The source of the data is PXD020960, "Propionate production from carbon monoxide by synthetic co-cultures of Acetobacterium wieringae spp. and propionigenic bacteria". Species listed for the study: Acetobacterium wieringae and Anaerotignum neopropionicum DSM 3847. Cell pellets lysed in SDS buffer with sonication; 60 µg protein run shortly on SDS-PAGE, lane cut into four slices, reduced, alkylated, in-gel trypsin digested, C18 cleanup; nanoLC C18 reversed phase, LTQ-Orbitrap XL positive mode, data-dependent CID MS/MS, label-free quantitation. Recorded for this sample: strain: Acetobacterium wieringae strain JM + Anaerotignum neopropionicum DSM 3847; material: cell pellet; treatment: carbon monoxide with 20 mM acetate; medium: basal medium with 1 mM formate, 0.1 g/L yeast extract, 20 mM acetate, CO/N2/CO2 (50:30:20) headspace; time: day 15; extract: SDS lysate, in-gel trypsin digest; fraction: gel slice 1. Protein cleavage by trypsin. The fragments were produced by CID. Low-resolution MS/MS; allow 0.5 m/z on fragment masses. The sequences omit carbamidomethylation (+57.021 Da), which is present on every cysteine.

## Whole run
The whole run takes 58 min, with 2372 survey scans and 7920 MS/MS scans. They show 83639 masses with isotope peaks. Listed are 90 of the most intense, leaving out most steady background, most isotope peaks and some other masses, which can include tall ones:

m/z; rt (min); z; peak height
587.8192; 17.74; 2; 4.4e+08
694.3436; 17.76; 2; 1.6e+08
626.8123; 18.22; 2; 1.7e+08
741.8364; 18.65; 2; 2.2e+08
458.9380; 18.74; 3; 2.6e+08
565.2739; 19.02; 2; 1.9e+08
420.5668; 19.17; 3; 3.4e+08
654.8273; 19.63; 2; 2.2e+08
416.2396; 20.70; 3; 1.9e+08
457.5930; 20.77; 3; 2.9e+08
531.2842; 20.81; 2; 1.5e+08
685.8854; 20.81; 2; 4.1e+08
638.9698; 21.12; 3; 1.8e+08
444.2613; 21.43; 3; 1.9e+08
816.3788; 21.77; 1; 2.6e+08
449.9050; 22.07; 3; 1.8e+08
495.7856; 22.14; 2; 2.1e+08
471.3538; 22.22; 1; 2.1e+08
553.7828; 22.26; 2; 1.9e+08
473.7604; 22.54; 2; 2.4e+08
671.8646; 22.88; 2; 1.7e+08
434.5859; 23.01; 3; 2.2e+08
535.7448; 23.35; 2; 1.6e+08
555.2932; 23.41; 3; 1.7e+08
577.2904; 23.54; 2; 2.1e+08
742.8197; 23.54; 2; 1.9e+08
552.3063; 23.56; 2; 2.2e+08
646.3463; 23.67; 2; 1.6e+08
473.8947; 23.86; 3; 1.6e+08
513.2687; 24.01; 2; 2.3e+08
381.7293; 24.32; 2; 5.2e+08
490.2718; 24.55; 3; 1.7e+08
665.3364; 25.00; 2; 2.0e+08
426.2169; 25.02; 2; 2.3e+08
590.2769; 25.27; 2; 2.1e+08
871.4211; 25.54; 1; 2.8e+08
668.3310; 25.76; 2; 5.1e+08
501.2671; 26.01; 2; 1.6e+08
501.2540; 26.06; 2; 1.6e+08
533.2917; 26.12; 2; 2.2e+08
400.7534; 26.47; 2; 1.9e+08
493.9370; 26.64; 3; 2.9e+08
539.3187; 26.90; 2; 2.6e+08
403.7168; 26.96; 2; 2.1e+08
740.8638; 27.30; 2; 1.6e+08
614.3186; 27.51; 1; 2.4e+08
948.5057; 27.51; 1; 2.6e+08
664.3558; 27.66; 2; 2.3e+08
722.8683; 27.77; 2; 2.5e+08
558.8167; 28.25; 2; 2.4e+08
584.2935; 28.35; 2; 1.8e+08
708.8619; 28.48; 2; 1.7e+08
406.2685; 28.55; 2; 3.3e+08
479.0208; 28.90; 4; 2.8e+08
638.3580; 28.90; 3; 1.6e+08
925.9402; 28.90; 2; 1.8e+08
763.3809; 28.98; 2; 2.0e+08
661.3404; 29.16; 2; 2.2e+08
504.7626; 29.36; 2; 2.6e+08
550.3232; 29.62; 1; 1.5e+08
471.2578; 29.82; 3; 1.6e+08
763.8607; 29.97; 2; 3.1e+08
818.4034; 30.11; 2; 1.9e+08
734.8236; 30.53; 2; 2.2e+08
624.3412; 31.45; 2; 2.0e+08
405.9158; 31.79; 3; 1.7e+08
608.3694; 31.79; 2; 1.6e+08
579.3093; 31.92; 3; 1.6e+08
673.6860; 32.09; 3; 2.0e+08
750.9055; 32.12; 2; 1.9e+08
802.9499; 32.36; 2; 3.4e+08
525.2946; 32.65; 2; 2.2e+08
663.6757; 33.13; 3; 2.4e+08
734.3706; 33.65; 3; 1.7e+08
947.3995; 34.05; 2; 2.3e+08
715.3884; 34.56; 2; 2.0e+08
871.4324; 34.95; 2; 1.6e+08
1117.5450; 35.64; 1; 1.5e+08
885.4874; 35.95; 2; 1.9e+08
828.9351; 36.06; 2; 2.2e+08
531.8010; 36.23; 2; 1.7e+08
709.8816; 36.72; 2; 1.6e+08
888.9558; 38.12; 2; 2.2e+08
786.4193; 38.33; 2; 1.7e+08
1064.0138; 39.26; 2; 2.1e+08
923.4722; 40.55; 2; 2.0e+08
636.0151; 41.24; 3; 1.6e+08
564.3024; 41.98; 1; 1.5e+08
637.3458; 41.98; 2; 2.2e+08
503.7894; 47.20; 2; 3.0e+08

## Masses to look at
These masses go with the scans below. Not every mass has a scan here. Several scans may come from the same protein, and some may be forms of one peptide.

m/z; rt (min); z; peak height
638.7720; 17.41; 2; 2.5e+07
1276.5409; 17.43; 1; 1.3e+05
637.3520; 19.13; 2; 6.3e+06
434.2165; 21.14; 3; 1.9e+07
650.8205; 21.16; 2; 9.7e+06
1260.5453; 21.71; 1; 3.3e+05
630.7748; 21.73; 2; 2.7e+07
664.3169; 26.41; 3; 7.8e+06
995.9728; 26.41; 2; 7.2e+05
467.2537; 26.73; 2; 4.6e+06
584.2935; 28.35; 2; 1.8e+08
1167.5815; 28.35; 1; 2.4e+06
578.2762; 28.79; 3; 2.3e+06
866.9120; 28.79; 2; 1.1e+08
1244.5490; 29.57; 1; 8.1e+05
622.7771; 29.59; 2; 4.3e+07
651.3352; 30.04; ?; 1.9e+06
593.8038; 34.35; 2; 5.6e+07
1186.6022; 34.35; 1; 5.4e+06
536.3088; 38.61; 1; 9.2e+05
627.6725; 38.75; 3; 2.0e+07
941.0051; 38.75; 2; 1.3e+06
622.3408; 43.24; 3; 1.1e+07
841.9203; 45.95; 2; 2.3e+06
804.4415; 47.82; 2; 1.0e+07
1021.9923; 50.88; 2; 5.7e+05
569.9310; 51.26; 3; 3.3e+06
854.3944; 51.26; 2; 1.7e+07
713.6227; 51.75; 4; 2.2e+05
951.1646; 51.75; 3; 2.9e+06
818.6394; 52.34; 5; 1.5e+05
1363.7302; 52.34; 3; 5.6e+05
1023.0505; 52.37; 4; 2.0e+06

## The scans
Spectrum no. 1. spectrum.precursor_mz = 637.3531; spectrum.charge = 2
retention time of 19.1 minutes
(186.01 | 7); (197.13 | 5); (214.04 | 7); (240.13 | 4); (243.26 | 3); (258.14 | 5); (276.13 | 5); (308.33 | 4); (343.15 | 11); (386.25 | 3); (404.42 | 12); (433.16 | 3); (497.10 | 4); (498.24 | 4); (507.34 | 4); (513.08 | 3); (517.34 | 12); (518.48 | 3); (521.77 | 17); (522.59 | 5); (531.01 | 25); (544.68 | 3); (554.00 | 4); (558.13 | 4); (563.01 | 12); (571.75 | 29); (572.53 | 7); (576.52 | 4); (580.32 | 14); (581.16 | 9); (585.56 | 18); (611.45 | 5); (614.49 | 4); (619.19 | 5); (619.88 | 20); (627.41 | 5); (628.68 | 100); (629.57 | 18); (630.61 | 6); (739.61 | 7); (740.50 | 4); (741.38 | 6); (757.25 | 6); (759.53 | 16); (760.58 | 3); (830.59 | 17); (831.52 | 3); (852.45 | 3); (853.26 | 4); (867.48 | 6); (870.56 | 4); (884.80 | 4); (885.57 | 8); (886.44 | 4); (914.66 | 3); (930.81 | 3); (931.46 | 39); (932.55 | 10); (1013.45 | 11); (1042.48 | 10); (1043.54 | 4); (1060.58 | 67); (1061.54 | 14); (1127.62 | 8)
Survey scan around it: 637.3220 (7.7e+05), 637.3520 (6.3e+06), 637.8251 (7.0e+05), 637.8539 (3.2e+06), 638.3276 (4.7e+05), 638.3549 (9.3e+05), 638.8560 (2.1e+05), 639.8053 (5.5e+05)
Explained peaks:
276.13	y2+
404.42	y3+
517.34	y4+
759.53	y6+
830.59	y7+
931.46	y8+
1060.58	y9+
531.01	y9++
580.32	y10++
214.04	b2+
343.15	b3+
757.25	b7+
870.56	b8+
1127.62	b10+
258.14	y2-H2O+
386.25	y3-H2O+
741.38	y6-H2O+
521.77	y9-H2O++
197.13	b2-NH3+
498.24	b5-NH3+
852.45	b8-H2O+
628.68	precursor-H2O++
518.48	y4+ 13C
760.58	y6+ 13C
831.52	y7+ 13C
932.55	y8+ 13C
1061.54	y9+ 13C
What it could be:
1. NVETAEIIKEK	0.99
From: R-phenyllactate dehydratase subunit alpha (fldB, A0A136WE19, Anaerotignum neopropionicum)

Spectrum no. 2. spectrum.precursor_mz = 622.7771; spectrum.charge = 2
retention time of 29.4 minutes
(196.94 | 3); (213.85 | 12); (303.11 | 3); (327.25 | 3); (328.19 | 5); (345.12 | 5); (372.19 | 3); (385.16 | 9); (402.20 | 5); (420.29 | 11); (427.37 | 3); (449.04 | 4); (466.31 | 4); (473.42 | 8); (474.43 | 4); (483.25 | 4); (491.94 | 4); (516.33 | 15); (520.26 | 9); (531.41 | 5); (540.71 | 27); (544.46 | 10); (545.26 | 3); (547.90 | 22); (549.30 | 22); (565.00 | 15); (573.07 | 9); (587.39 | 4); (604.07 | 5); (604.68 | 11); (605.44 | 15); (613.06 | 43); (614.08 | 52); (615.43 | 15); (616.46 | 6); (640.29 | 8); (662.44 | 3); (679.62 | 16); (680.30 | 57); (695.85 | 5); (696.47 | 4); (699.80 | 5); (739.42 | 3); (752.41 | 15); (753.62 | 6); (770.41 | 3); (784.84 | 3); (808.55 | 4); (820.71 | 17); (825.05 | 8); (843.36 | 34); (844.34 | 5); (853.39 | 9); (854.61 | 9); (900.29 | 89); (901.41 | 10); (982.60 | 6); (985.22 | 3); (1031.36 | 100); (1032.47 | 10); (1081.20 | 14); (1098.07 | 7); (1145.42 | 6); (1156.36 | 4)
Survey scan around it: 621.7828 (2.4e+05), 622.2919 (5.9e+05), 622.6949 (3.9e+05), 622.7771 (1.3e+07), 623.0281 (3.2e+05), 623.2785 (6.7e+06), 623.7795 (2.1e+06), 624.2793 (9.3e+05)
Explained peaks:
420.29	y3+
549.30	y4+
680.30	y5+
843.36	y6+
900.29	y7+
1031.36	y8+
516.33	y8++
1145.42	y9+
573.07	y9++
213.85	b2+
345.12	b3+
825.05	b7+
985.22	b8+
196.94	b2-NH3+
327.25	b3-H2O+
328.19	b3-NH3+
385.16	b4-NH3+
614.08	precursor-H2O++
844.34	y6+ 13C
901.41	y7+ 13C
1032.47	y8+ 13C
What it could be:
1. VNMGYMECLK	0.99
From: R-phenyllactate dehydratase subunit alpha (fldB, A0A136WE19, Anaerotignum neopropionicum)

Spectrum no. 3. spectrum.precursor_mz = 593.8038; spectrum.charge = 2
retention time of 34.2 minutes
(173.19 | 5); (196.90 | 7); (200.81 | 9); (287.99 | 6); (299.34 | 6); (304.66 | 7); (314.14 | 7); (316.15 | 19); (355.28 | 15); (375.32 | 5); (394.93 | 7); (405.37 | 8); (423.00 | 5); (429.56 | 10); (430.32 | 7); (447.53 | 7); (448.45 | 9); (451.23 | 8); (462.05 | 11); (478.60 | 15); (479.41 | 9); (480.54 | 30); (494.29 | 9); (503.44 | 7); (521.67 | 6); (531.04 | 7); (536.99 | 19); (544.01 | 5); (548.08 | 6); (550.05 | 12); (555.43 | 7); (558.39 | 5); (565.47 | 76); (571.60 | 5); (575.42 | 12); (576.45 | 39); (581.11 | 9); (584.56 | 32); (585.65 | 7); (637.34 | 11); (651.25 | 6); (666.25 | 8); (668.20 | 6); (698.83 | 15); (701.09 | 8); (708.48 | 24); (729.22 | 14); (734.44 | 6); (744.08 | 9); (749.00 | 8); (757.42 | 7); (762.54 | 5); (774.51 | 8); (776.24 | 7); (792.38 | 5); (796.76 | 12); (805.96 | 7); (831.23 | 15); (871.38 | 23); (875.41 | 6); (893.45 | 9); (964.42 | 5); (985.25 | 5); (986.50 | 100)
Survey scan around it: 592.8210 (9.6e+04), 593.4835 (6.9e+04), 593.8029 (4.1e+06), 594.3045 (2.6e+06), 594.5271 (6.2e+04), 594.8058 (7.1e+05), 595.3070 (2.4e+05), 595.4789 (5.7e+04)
Explained peaks:
637.34	y5+
708.48	y6+
871.38	y7+
986.50	y8+
316.15	b3+
792.38	b7+
893.45	b8+
774.51	b7-H2O+
875.41	b8-H2O+
173.19	a2+
451.23	a4+
550.05	b5+ or y9++
584.56	precursor-H2O++
What it could be:
1. SLDYAEITFK	0.99
From: R-phenyllactate dehydratase subunit alpha (fldB, A0A136WE19, Anaerotignum neopropionicum)

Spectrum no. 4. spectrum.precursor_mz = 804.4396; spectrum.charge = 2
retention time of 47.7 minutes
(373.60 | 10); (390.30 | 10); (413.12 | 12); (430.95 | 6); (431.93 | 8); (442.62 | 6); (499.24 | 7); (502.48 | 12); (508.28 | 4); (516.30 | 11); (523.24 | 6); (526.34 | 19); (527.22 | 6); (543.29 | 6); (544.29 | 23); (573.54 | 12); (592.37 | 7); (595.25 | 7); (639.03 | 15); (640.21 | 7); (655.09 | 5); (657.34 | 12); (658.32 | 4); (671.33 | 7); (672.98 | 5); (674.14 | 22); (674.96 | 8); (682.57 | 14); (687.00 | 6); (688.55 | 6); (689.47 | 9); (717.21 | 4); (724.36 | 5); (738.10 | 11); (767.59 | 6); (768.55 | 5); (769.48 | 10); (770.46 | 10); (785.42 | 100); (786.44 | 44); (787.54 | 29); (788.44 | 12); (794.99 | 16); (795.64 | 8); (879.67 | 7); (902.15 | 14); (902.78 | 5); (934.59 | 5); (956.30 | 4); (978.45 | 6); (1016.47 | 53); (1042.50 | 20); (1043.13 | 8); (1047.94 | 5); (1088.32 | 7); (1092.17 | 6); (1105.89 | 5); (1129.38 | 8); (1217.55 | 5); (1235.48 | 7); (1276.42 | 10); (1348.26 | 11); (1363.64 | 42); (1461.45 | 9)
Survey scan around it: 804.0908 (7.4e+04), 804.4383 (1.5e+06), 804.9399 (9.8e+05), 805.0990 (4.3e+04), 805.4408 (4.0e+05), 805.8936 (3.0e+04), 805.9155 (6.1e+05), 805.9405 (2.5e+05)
Explained peaks:
502.48	y4+
674.14	y6+
1016.47	y9+
1129.38	y10+
1276.42	y11+
639.03	y11++
1363.64	y12+
682.57	y12++
592.37	b5+
1235.48	b11+
1461.45	b13+
657.34	y6-NH3+
1088.32	b10-H2O+
1217.55	b11-H2O+
795.64	precursor-H2O++
658.32	y6-NH3+ 13C
674.96	y6+ 13C
What it could be:
1. LMSFLNVETAEIIK	0.99
From: R-phenyllactate dehydratase subunit alpha (fldB, A0A136WE19, Anaerotignum neopropionicum)

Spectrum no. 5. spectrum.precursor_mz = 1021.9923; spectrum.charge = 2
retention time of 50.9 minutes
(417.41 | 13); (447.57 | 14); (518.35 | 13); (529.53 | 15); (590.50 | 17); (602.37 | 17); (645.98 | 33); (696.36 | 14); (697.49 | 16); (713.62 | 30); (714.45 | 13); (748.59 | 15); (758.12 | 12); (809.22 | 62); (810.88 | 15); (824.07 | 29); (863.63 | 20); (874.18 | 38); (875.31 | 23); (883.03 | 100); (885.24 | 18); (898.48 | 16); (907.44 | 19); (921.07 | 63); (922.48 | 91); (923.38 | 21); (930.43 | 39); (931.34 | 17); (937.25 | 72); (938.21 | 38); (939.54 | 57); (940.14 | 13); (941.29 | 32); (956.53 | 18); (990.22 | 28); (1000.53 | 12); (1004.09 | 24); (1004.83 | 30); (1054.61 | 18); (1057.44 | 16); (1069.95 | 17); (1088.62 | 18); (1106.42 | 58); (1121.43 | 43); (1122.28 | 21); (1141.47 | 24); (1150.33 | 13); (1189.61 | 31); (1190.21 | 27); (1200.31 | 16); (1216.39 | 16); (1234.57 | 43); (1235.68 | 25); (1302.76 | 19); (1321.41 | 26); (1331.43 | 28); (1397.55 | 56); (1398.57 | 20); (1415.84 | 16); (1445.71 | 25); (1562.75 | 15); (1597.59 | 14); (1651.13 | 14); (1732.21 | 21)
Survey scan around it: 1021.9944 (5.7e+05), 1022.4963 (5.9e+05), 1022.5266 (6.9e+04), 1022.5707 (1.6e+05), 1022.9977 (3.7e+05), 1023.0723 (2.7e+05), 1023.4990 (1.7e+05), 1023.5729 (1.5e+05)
Explained peaks:
922.48	y8+
1106.42	y10+
1234.57	y11+
1397.55	y12+
645.98	b6+
809.22	b7+
937.25	b8+
1121.43	b10+
1331.43	b12+
1445.71	b13+
883.03	b16++
939.54	b17++
1200.31	b11-H2O+
930.43	y16++ or b17-H2O++
923.38	y8+ 13C
938.21	b8+ 13C
1122.28	b10+ 13C
1235.68	y11+ 13C
1398.57	y12+ 13C
What it could be:
1. IADM[+15.9949]AQYKPSPLNGFDLF	0.90
From: R-phenyllactate dehydratase subunit alpha (fldB, A0A136WE19, Anaerotignum neopropionicum)

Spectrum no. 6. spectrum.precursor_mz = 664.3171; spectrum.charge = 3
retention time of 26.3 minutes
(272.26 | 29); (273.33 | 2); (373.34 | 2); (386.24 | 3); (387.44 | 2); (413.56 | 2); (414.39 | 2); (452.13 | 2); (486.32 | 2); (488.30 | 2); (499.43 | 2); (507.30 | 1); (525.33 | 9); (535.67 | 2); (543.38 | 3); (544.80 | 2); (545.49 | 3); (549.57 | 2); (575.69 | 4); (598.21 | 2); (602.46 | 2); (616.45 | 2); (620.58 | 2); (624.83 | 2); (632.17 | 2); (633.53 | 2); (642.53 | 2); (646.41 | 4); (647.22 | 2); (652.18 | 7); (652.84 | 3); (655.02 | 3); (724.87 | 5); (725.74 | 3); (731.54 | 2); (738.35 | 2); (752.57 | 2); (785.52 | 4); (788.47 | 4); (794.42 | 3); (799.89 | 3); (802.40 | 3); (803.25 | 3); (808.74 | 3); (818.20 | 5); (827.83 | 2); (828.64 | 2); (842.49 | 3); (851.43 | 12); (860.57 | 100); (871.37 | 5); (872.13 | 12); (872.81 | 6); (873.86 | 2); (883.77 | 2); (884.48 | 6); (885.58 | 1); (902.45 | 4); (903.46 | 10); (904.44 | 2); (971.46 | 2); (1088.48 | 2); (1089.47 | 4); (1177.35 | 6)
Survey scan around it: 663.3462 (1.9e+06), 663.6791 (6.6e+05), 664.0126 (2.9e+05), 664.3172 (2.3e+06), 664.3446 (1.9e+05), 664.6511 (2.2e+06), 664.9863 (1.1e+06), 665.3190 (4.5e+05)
Explained peaks:
272.26	y2+
788.47	y7+
903.46	y8+
1089.47	y10+
724.87	y13++
373.34	b3+
543.38	b5+
902.45	b8+
602.46	b11++
752.57	b14++
860.57	b16++
525.33	b5-H2O+
785.52	b7-H2O+
884.48	b8-H2O+
851.43	b16-H2O++
885.58	b8-H2O+ 13C
904.44	y8+ 13C
What it could be:
1. EKN[+0.9840]GLPYVSVDGDQTDPR	0.95
From: R-phenyllactate dehydratase subunit alpha (fldB, A0A136WE19, Anaerotignum neopropionicum)

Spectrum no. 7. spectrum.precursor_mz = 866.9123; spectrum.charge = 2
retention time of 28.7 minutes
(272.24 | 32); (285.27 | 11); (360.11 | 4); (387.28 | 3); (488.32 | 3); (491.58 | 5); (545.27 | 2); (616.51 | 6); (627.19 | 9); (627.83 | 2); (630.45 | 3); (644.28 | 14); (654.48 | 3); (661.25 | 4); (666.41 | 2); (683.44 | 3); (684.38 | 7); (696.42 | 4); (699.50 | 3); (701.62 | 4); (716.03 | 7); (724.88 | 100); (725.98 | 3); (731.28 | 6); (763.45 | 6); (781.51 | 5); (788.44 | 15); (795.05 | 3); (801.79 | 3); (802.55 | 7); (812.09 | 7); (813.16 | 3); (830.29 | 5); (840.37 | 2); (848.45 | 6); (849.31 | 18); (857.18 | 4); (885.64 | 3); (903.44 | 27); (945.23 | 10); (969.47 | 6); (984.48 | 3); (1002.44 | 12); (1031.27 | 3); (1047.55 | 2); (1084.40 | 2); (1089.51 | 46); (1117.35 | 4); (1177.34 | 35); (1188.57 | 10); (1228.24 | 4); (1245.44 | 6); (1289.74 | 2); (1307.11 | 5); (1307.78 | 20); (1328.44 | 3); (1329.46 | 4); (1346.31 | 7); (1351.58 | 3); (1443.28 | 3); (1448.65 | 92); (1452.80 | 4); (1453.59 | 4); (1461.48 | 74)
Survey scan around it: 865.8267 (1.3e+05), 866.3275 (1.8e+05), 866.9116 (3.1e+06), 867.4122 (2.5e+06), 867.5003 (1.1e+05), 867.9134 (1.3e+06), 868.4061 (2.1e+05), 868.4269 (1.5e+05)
Compared with scan 6, the neutral mass is about 258.12 Da lighter. Shared peaks include that scan's y2+, y7+, y8+, y10+ and y13++. Shifted by that mass: scan 6's b5+ to 285.27 (b3+ here), b8+ to 644.28 (b6+ here).
Explained peaks:
272.24	y2+
387.28	y3+
488.32	y4+
788.44	y7+
903.44	y8+
1089.51	y10+
1188.57	y11+
1351.58	y12+
1448.65	y13+
724.88	y13++
781.51	y14++
285.27	b3+
545.27	b5+
644.28	b6+
830.29	b8+
945.23	b9+
1117.35	b11+
1245.44	b12+
1461.48	b14+
627.19	b6-NH3+
1329.46	b13-NH3+
1002.44	y9+ or b10+
What it could be:
1. NGLPYVSVDGDQTDPR	0.99
From: R-phenyllactate dehydratase subunit alpha (fldB, A0A136WE19, Anaerotignum neopropionicum)

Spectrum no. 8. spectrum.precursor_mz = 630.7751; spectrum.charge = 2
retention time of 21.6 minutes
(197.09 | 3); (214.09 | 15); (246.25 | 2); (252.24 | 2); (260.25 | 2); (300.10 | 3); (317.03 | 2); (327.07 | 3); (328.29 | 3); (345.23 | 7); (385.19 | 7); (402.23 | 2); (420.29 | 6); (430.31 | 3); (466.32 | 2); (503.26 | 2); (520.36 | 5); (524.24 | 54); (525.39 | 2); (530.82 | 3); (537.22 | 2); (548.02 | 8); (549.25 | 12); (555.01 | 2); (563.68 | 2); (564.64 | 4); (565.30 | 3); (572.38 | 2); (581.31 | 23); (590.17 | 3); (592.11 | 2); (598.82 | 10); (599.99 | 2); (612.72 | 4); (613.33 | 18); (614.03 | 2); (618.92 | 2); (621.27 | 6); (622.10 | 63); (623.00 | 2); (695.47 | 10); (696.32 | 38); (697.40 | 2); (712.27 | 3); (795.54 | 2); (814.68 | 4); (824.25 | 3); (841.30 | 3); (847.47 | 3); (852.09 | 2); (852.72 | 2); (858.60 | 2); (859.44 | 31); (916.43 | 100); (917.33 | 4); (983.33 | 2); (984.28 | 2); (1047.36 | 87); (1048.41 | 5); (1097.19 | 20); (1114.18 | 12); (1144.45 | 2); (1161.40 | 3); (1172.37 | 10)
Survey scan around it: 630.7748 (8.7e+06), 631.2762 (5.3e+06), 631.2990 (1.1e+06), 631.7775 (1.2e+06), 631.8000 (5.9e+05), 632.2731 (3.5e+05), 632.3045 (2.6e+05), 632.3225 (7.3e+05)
Relative to scan 2, the neutral mass is about 16.00 Da heavier. Recurring here: that scan's b2+, b3+, y3+ and y4+. Shifted by that mass: that scan's b7+ to 841.30, y5+ to 696.32, y6+ to 859.44, y7+ to 916.43, y8+ to 1047.36.
Explained peaks:
260.25	y2+
420.29	y3+
549.25	y4+
696.32	y5+
859.44	y6+
430.31	y6++
916.43	y7+
1047.36	y8+
524.24	y8++
1161.40	y9+
581.31	y9++
214.09	b2+
345.23	b3+
565.30	b5+
712.27	b6+
841.30	b7+
197.09	b2-NH3+
327.07	b3-H2O+
385.19	b4-NH3+
824.25	b7-NH3+
983.33	b8-H2O+
622.10	precursor-H2O++
697.40	y5+ 13C
917.33	y7+ 13C
1048.41	y8+ 13C
What it could be:
1. VNMGYM[+15.9949]ECLK	0.99
From: R-phenyllactate dehydratase subunit alpha (fldB, A0A136WE19, Anaerotignum neopropionicum)

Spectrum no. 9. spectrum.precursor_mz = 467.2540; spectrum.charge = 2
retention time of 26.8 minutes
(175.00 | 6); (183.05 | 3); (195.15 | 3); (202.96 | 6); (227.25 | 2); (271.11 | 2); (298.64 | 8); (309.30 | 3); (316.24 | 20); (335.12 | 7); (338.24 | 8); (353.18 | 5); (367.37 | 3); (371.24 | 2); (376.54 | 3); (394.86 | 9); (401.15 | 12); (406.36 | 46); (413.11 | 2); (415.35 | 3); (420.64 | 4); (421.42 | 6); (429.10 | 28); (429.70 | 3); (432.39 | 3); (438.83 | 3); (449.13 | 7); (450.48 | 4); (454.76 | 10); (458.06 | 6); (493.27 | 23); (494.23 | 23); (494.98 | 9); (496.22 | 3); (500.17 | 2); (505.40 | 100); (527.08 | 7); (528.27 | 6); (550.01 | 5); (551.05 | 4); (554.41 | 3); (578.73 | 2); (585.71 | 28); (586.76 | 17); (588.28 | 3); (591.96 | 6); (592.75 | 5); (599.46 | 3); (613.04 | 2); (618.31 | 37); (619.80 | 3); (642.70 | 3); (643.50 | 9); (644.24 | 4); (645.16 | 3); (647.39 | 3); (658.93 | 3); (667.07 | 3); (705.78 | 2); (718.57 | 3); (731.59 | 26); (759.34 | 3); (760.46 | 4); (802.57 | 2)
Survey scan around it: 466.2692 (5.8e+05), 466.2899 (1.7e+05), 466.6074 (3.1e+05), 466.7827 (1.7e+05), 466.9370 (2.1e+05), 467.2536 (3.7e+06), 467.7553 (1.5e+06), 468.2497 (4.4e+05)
Explained peaks:
335.12	y2+
406.36	y3+
505.40	y4+
618.31	y5+
731.59	y6+
802.57	y7+
202.96	b2+
316.24	b3+
429.10	b4+
599.46	b6+
759.34	b7+
What it could be:
1. MALIVACR	0.99
From: R-phenyllactate dehydratase subunit alpha (fldB, A0A136WE19, Anaerotignum neopropionicum)

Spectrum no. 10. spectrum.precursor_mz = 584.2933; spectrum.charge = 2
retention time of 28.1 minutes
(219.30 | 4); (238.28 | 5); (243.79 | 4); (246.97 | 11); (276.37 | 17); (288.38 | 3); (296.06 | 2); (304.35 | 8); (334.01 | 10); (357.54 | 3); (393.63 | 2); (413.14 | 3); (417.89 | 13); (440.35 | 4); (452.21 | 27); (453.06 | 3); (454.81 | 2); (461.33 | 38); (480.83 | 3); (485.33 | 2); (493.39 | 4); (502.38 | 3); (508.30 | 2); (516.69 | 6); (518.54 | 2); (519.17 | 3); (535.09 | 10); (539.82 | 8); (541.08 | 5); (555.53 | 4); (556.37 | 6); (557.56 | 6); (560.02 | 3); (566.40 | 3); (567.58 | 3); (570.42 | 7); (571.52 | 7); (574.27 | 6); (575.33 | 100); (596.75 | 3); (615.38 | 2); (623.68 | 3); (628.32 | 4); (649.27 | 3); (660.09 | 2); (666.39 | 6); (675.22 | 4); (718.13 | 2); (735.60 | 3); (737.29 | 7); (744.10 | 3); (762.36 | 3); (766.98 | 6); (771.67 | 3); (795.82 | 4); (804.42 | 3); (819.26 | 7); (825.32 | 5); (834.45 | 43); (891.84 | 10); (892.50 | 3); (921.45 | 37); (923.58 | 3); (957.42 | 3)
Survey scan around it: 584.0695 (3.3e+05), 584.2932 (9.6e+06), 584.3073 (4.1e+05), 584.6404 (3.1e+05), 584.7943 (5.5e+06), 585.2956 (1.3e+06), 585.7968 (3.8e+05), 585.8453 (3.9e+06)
Explained peaks:
276.37	y2+
666.39	y5+
737.29	y6+
834.45	y7+
417.89	y7++
921.45	y8+
461.33	y8++
535.09	y9++
246.97	b2+
502.38	b5+
892.50	b8+
649.27	y5-NH3+
452.21	y8-H2O++
413.14	b4-H2O+
219.30	a2+
334.01	b3+ or y5++
575.33	precursor-H2O++
What it could be:
1. VFSPAQFDTR	0.99
From: R-phenyllactate dehydratase subunit alpha (fldB, A0A136WE19, Anaerotignum neopropionicum)

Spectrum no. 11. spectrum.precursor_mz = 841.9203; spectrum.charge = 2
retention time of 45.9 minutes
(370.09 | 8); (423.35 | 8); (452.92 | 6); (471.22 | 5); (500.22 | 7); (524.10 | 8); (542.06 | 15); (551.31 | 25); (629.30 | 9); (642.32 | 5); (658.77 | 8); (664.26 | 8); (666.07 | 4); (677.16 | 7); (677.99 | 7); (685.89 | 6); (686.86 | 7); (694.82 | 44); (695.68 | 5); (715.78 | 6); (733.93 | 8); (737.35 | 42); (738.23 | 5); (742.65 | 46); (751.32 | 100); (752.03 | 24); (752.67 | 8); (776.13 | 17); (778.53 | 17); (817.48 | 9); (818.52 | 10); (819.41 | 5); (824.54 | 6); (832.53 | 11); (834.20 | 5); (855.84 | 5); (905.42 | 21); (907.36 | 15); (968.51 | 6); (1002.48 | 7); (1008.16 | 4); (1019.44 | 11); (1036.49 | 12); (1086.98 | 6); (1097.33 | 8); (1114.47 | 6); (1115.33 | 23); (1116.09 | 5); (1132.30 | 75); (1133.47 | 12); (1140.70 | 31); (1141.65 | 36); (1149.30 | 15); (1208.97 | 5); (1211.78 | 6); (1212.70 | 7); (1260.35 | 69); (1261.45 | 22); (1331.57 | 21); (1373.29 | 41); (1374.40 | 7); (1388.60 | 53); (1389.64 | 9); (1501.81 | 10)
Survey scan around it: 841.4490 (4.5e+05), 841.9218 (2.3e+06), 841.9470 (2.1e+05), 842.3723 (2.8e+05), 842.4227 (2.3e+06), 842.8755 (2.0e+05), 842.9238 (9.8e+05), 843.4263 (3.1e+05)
Explained peaks:
423.35	y4+
551.31	y5+
664.26	y6+
778.53	y7+
907.36	y8+
1036.49	y9+
1149.30	y10+
776.13	b7+
905.42	b8+
1019.44	b9+
1132.30	b10+
1260.35	b11+
1331.57	b12+
1388.60	b13+
694.82	b13++
1501.81	b14+
751.32	b14++
629.30	b6-H2O+
1002.48	b9-NH3+
1114.47	b10-H2O+
1115.33	b10-NH3+
1133.47	b10+ 13C
1261.45	b11+ 13C
1389.64	b13+ 13C
What it could be:
1. AFADELEENLKAGIY	0.99
From: R-phenyllactate dehydratase subunit alpha (fldB, A0A136WE19, Anaerotignum neopropionicum)

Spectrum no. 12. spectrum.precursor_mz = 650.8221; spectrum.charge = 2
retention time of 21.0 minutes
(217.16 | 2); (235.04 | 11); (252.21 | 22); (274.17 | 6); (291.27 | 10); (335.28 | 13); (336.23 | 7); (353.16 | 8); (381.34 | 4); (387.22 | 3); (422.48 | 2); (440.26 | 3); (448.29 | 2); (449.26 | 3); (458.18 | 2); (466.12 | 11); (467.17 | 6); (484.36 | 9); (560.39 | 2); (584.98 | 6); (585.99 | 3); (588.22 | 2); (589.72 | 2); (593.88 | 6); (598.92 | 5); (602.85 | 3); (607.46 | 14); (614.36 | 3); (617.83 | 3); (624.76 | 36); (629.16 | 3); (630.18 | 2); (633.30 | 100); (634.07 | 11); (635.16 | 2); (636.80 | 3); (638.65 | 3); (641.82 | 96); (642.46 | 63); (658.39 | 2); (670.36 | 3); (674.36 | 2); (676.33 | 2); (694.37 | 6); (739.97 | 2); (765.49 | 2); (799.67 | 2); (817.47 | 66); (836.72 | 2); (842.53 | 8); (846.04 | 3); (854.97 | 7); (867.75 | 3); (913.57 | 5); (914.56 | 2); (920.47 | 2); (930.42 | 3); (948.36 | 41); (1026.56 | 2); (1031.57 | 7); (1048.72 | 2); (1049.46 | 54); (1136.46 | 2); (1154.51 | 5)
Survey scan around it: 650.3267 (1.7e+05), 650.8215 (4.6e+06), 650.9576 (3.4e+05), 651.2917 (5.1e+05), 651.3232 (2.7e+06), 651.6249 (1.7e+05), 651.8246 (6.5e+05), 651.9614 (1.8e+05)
Explained peaks:
381.34	y3+
607.46	y5+
817.47	y7+
948.36	y8+
1049.46	y9+
593.88	y10++
252.21	b2+
353.16	b3+
484.36	b4+
291.27	b5++
694.37	b6+
920.47	b8+
1154.51	b10+
930.42	y8-H2O+
1031.57	y9-H2O+
235.04	b2-NH3+
335.28	b3-H2O+
466.12	b4-H2O+
676.33	b6-H2O+
1136.46	b10-H2O+
641.82	precursor-H2O++
What it could be:
1. NHTMPIPEYAK	0.99
From: R-phenyllactate dehydratase subunit alpha (fldB, A0A136WE19, Anaerotignum neopropionicum)

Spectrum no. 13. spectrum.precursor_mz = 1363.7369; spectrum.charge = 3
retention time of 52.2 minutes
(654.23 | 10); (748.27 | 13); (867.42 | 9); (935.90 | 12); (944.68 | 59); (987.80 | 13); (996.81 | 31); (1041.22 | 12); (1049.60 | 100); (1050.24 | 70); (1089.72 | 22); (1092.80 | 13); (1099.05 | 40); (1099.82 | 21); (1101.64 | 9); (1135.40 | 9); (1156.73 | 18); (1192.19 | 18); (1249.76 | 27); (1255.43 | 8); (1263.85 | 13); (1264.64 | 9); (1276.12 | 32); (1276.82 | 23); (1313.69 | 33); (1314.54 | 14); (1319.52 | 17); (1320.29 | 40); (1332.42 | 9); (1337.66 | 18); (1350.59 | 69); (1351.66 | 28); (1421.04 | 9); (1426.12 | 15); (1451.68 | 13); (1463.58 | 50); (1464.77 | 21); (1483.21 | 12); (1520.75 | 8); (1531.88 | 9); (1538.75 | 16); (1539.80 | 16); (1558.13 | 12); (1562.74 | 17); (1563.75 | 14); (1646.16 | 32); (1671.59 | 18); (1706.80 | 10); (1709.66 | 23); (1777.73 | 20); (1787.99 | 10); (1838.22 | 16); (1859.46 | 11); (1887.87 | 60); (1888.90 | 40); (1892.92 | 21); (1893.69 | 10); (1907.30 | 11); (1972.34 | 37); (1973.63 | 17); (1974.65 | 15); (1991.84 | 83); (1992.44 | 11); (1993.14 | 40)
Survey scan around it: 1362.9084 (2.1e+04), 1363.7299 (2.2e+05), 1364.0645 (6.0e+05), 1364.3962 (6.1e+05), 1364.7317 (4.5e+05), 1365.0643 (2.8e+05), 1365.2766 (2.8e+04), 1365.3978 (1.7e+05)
Explained peaks:
748.27	y6+
1249.76	y10+
1350.59	y11+
1463.58	y12+
1562.74	y13+
1887.87	y16+
944.68	y16++
1049.60	y18++
1099.05	y19++
1156.73	y20++
1276.12	y23++
1319.52	y24++
1426.12	y26++
1483.21	y27++
1709.66	y31++
1838.22	y34++
1337.66	b13+
1451.68	b14+
1538.75	b15+
1706.80	b17+
1777.73	b18+
1892.92	b19+
1991.84	b20+
996.81	b20++
1101.64	b22++
1313.69	b26++
1421.04	b28++
1558.13	b30++
1671.59	b32++
1972.34	b37++
654.23	b7-H2O+
1520.75	b15-H2O+
1092.80	b22-H2O++
1192.19	y21++ or y33+++
1351.66	y11+ 13C
1464.77	y12+ 13C
1539.80	b15+ 13C
1563.75	y13+ 13C
1888.90	y16+ 13C
What it could be:
1. ETAITGVKPEVLVNSPAADVPLPDLVITCNNICNTLLK	0.90
From: R-phenyllactate dehydratase subunit alpha (fldB, A0A136WE19, Anaerotignum neopropionicum)

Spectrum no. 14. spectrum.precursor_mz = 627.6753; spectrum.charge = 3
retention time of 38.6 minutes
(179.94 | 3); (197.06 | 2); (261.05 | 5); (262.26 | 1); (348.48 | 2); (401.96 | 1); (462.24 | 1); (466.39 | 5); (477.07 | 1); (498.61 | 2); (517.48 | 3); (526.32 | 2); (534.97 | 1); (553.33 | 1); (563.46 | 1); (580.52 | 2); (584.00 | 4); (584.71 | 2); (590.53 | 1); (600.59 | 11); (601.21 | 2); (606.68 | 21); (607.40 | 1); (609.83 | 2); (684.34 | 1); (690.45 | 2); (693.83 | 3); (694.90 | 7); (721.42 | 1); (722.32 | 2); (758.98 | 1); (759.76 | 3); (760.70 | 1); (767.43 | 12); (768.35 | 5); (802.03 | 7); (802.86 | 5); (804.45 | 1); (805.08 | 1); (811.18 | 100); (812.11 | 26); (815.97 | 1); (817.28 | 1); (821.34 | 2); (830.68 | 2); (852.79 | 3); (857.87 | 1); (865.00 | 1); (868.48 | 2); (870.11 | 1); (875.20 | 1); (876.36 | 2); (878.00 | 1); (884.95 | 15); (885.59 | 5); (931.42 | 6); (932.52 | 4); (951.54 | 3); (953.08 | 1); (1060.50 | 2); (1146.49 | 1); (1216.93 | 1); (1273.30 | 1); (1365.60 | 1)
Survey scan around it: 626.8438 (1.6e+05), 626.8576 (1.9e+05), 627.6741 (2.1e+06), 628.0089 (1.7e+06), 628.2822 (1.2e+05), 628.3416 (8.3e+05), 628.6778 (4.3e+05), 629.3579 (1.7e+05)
Relative to scan 1, this peptide measures about 607.31 Da heavier. Shared peaks include scan 1's y8+, y9+ and y10++.
Explained peaks:
931.42	y8+
466.39	y8++
1060.50	y9+
580.52	y10++
693.83	y12++
767.43	y13++
811.18	y14++
884.95	y15++
261.05	b2+
802.03	y14-H2O++
932.52	y8+ 13C
What it could be:
1. LM[+15.9949]SFLNVETAEIIKEK	0.99
From: R-phenyllactate dehydratase subunit alpha (fldB, A0A136WE19, Anaerotignum neopropionicum)

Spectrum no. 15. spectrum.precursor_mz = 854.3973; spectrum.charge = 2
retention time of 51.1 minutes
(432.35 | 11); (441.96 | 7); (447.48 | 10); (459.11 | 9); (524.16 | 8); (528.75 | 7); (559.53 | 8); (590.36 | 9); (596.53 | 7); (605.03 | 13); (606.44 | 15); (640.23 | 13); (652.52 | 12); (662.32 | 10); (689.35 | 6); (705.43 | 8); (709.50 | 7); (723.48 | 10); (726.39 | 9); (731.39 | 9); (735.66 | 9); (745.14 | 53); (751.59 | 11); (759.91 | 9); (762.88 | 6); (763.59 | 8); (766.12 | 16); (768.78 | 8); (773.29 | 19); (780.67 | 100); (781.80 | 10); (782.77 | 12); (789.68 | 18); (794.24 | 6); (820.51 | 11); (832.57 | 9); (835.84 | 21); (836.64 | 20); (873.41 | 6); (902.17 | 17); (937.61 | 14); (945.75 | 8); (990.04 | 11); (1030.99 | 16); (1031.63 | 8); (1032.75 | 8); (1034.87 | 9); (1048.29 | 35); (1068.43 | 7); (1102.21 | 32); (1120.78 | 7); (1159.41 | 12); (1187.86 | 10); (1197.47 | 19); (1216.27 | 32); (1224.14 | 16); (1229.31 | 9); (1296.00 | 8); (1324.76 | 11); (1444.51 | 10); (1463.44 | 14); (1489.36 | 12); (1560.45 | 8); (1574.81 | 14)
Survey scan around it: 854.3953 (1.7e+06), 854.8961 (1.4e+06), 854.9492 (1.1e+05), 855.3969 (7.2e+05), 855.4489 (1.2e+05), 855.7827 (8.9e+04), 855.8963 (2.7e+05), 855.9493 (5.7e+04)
Explained peaks:
1068.43	y10+
1197.47	y11+
640.23	b6+
902.17	b8+
1102.21	b10+
1216.27	b11+
1489.36	b14+
1560.45	b15+
1463.44	y14-NH3+
What it could be:
1. VQALVEMMEANMAAAE	0.99
From: R-phenyllactate dehydratase subunit alpha (fldB, A0A136WE19, Anaerotignum neopropionicum)

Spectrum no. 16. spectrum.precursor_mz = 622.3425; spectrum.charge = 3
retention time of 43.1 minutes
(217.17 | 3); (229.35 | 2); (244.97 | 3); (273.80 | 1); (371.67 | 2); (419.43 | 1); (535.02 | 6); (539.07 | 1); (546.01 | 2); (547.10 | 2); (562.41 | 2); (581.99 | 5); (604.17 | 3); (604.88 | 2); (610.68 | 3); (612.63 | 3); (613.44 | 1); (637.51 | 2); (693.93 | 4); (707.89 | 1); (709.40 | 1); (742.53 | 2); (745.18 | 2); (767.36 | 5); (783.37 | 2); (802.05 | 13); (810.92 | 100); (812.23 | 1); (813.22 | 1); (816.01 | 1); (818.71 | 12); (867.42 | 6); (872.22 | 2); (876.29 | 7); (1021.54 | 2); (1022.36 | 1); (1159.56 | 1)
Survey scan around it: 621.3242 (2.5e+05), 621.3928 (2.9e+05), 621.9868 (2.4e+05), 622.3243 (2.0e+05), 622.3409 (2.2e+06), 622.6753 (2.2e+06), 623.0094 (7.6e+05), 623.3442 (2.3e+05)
Relative to scan 14, the neutral mass is about 16.00 Da lighter. Shared peaks include that scan's y12++, y13++ and y14++. Shifted by that mass: scan 14's b2+ to 244.97.
Explained peaks:
637.51	y11++
693.93	y12++
767.36	y13++
810.92	y14++
876.29	y15++
244.97	b2+
742.53	y6-NH3+
802.05	y14-H2O++
867.42	y15-H2O++
217.17	a2+
What it could be:
1. LMSFLNVETAEIIKEK	0.90
From: R-phenyllactate dehydratase subunit alpha (fldB, A0A136WE19, Anaerotignum neopropionicum)

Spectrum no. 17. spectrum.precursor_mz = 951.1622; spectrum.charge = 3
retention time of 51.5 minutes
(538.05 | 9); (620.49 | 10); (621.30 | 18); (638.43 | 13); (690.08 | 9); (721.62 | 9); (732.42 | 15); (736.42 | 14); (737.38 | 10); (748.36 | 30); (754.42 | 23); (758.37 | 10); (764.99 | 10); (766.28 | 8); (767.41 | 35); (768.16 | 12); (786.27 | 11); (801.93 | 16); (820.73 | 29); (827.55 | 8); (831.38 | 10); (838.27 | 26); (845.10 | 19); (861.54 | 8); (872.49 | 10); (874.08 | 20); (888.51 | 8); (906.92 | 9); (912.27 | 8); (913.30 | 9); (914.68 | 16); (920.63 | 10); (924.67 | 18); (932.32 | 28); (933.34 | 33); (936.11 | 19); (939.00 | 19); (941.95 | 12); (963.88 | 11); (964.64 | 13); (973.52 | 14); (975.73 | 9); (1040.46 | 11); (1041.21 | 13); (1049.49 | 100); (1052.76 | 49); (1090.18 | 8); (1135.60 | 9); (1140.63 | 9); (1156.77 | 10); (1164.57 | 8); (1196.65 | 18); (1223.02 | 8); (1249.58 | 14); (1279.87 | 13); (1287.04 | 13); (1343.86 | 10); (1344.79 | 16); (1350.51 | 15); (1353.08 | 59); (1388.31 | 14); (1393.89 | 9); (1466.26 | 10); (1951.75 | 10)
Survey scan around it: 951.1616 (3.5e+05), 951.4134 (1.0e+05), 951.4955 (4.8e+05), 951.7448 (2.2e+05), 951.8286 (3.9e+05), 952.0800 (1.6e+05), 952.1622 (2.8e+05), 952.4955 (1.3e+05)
Against scan 13, the neutral mass is about 1237.72 Da lighter. Recurring here: that scan's y6+, y10+, y11+, y18++ and y20++. Moved by the same mass, divided by the ion's charge: that scan's b20+ to 754.42 (b8+ here), b28++ to 801.93 (b16++ here), b30++ to 939.00 (b18++ here), b32++ to 1052.76 (b20++ here), b37++ to 1353.08 (b25++ here).
Explained peaks:
748.36	y6+
861.54	y7+
1249.58	y10+
1350.51	y11+
732.42	y12++
838.27	y14++
1049.49	y18++
1156.77	y20++
754.42	b8+
801.93	b16++
939.00	b18++
1052.76	b20++
1353.08	b25++
1090.18	y19-H2O++
736.42	b8-H2O+
What it could be:
1. VNSPAADVPLPDLVITCNNICNTLLK	0.90
From: R-phenyllactate dehydratase subunit alpha (fldB, A0A136WE19, Anaerotignum neopropionicum)

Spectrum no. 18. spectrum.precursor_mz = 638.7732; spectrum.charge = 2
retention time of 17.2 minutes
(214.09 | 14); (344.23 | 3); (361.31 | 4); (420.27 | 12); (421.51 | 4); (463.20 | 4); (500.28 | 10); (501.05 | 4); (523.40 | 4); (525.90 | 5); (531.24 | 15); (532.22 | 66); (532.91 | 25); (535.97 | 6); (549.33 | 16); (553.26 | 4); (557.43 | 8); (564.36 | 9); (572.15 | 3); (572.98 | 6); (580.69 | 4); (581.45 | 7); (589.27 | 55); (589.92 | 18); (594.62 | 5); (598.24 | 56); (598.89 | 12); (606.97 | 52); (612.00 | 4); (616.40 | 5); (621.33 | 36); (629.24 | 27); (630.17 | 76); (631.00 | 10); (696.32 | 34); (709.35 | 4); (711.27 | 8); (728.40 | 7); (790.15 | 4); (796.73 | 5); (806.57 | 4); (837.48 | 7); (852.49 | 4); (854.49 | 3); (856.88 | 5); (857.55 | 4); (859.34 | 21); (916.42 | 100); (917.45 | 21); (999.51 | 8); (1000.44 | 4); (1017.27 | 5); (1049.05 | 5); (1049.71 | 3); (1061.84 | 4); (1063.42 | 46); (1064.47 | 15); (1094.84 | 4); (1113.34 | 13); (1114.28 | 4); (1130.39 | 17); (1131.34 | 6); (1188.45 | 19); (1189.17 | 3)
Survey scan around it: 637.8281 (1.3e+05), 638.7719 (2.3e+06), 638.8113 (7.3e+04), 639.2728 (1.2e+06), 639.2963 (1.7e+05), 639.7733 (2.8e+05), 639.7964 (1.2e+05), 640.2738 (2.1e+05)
Relative to scan 8, the neutral mass is about 16.00 Da heavier. Shared peaks include scan 8's b2+, y3+, y4+, y5+, y6+ and y7+. Shifted by that mass, divided by the ion's charge: that scan's b6+ to 728.40, y8+ to 1063.42, y9++ to 589.27.
Explained peaks:
420.27	y3+
549.33	y4+
696.32	y5+
859.34	y6+
916.42	y7+
1063.42	y8+
589.27	y9++
214.09	b2+
728.40	b6+
1017.27	b8+
1130.39	b9+
531.24	y4-H2O+
344.23	b3-NH3+
711.27	b6-NH3+
1113.34	b9-NH3+
553.26	a5+
532.22	y8++ or y4-NH3+
630.17	precursor-H2O++
917.45	y7+ 13C
1064.47	y8+ 13C
1114.28	b9-NH3+ 13C
1131.34	b9+ 13C
What it could be:
1. VNM[+15.9949]GYM[+15.9949]ECLK	0.99
From: R-phenyllactate dehydratase subunit alpha (fldB, A0A136WE19, Anaerotignum neopropionicum)

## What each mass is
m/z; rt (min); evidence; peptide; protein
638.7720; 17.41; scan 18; VNM[+15.9949]GYM[+15.9949]ECLK; fldB
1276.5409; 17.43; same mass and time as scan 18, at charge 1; VNM[+15.9949]GYM[+15.9949]ECLK; fldB
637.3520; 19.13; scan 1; NVETAEIIKEK; fldB
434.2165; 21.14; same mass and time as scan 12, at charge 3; NHTMPIPEYAK; fldB
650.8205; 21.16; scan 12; NHTMPIPEYAK; fldB
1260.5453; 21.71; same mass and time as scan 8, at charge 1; VNMGYM[+15.9949]ECLK; fldB
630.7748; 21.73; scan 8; VNMGYM[+15.9949]ECLK; fldB
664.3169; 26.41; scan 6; EKN[+0.9840]GLPYVSVDGDQTDPR; fldB
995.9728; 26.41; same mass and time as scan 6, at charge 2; EKN[+0.9840]GLPYVSVDGDQTDPR; fldB
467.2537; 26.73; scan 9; MALIVACR; fldB
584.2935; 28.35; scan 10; VFSPAQFDTR; fldB
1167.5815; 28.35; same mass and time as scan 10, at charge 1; VFSPAQFDTR; fldB
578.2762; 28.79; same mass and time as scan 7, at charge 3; NGLPYVSVDGDQTDPR; fldB
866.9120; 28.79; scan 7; NGLPYVSVDGDQTDPR; fldB
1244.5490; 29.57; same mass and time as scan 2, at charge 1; VNMGYMECLK; fldB
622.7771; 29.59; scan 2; VNMGYMECLK; fldB
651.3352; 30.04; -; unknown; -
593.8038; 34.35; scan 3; SLDYAEITFK; fldB
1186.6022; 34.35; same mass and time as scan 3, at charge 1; SLDYAEITFK; fldB
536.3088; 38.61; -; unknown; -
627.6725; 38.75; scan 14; LM[+15.9949]SFLNVETAEIIKEK; fldB
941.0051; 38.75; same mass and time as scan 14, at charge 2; LM[+15.9949]SFLNVETAEIIKEK; fldB
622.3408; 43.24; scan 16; LMSFLNVETAEIIKEK; fldB
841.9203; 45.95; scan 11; AFADELEENLKAGIY; fldB
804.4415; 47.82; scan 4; LMSFLNVETAEIIK; fldB
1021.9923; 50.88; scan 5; IADM[+15.9949]AQYKPSPLNGFDLF; fldB
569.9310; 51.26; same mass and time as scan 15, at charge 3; VQALVEMMEANMAAAE; fldB
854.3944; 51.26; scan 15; VQALVEMMEANMAAAE; fldB
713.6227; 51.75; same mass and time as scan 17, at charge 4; VNSPAADVPLPDLVITCNNICNTLLK; fldB
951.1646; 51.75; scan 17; VNSPAADVPLPDLVITCNNICNTLLK; fldB
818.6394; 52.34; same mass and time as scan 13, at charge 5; ETAITGVKPEVLVNSPAADVPLPDLVITCNNICNTLLK; fldB
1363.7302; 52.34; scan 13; ETAITGVKPEVLVNSPAADVPLPDLVITCNNICNTLLK; fldB
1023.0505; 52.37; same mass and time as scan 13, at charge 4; ETAITGVKPEVLVNSPAADVPLPDLVITCNNICNTLLK; fldB

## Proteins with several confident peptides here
- Scans 1, 2, 3, 4, 5, 6, 7, 8, 9, 10, 11, 12, 13, 14, 15, 16, 17 and 18: 15 peptides of R-phenyllactate dehydratase subunit alpha (fldB, A0A136WE19, Anaerotignum neopropionicum). These scans cover residues 91-138, 159-169, 213-230, 233-265 and 365-422 of its 422 residues.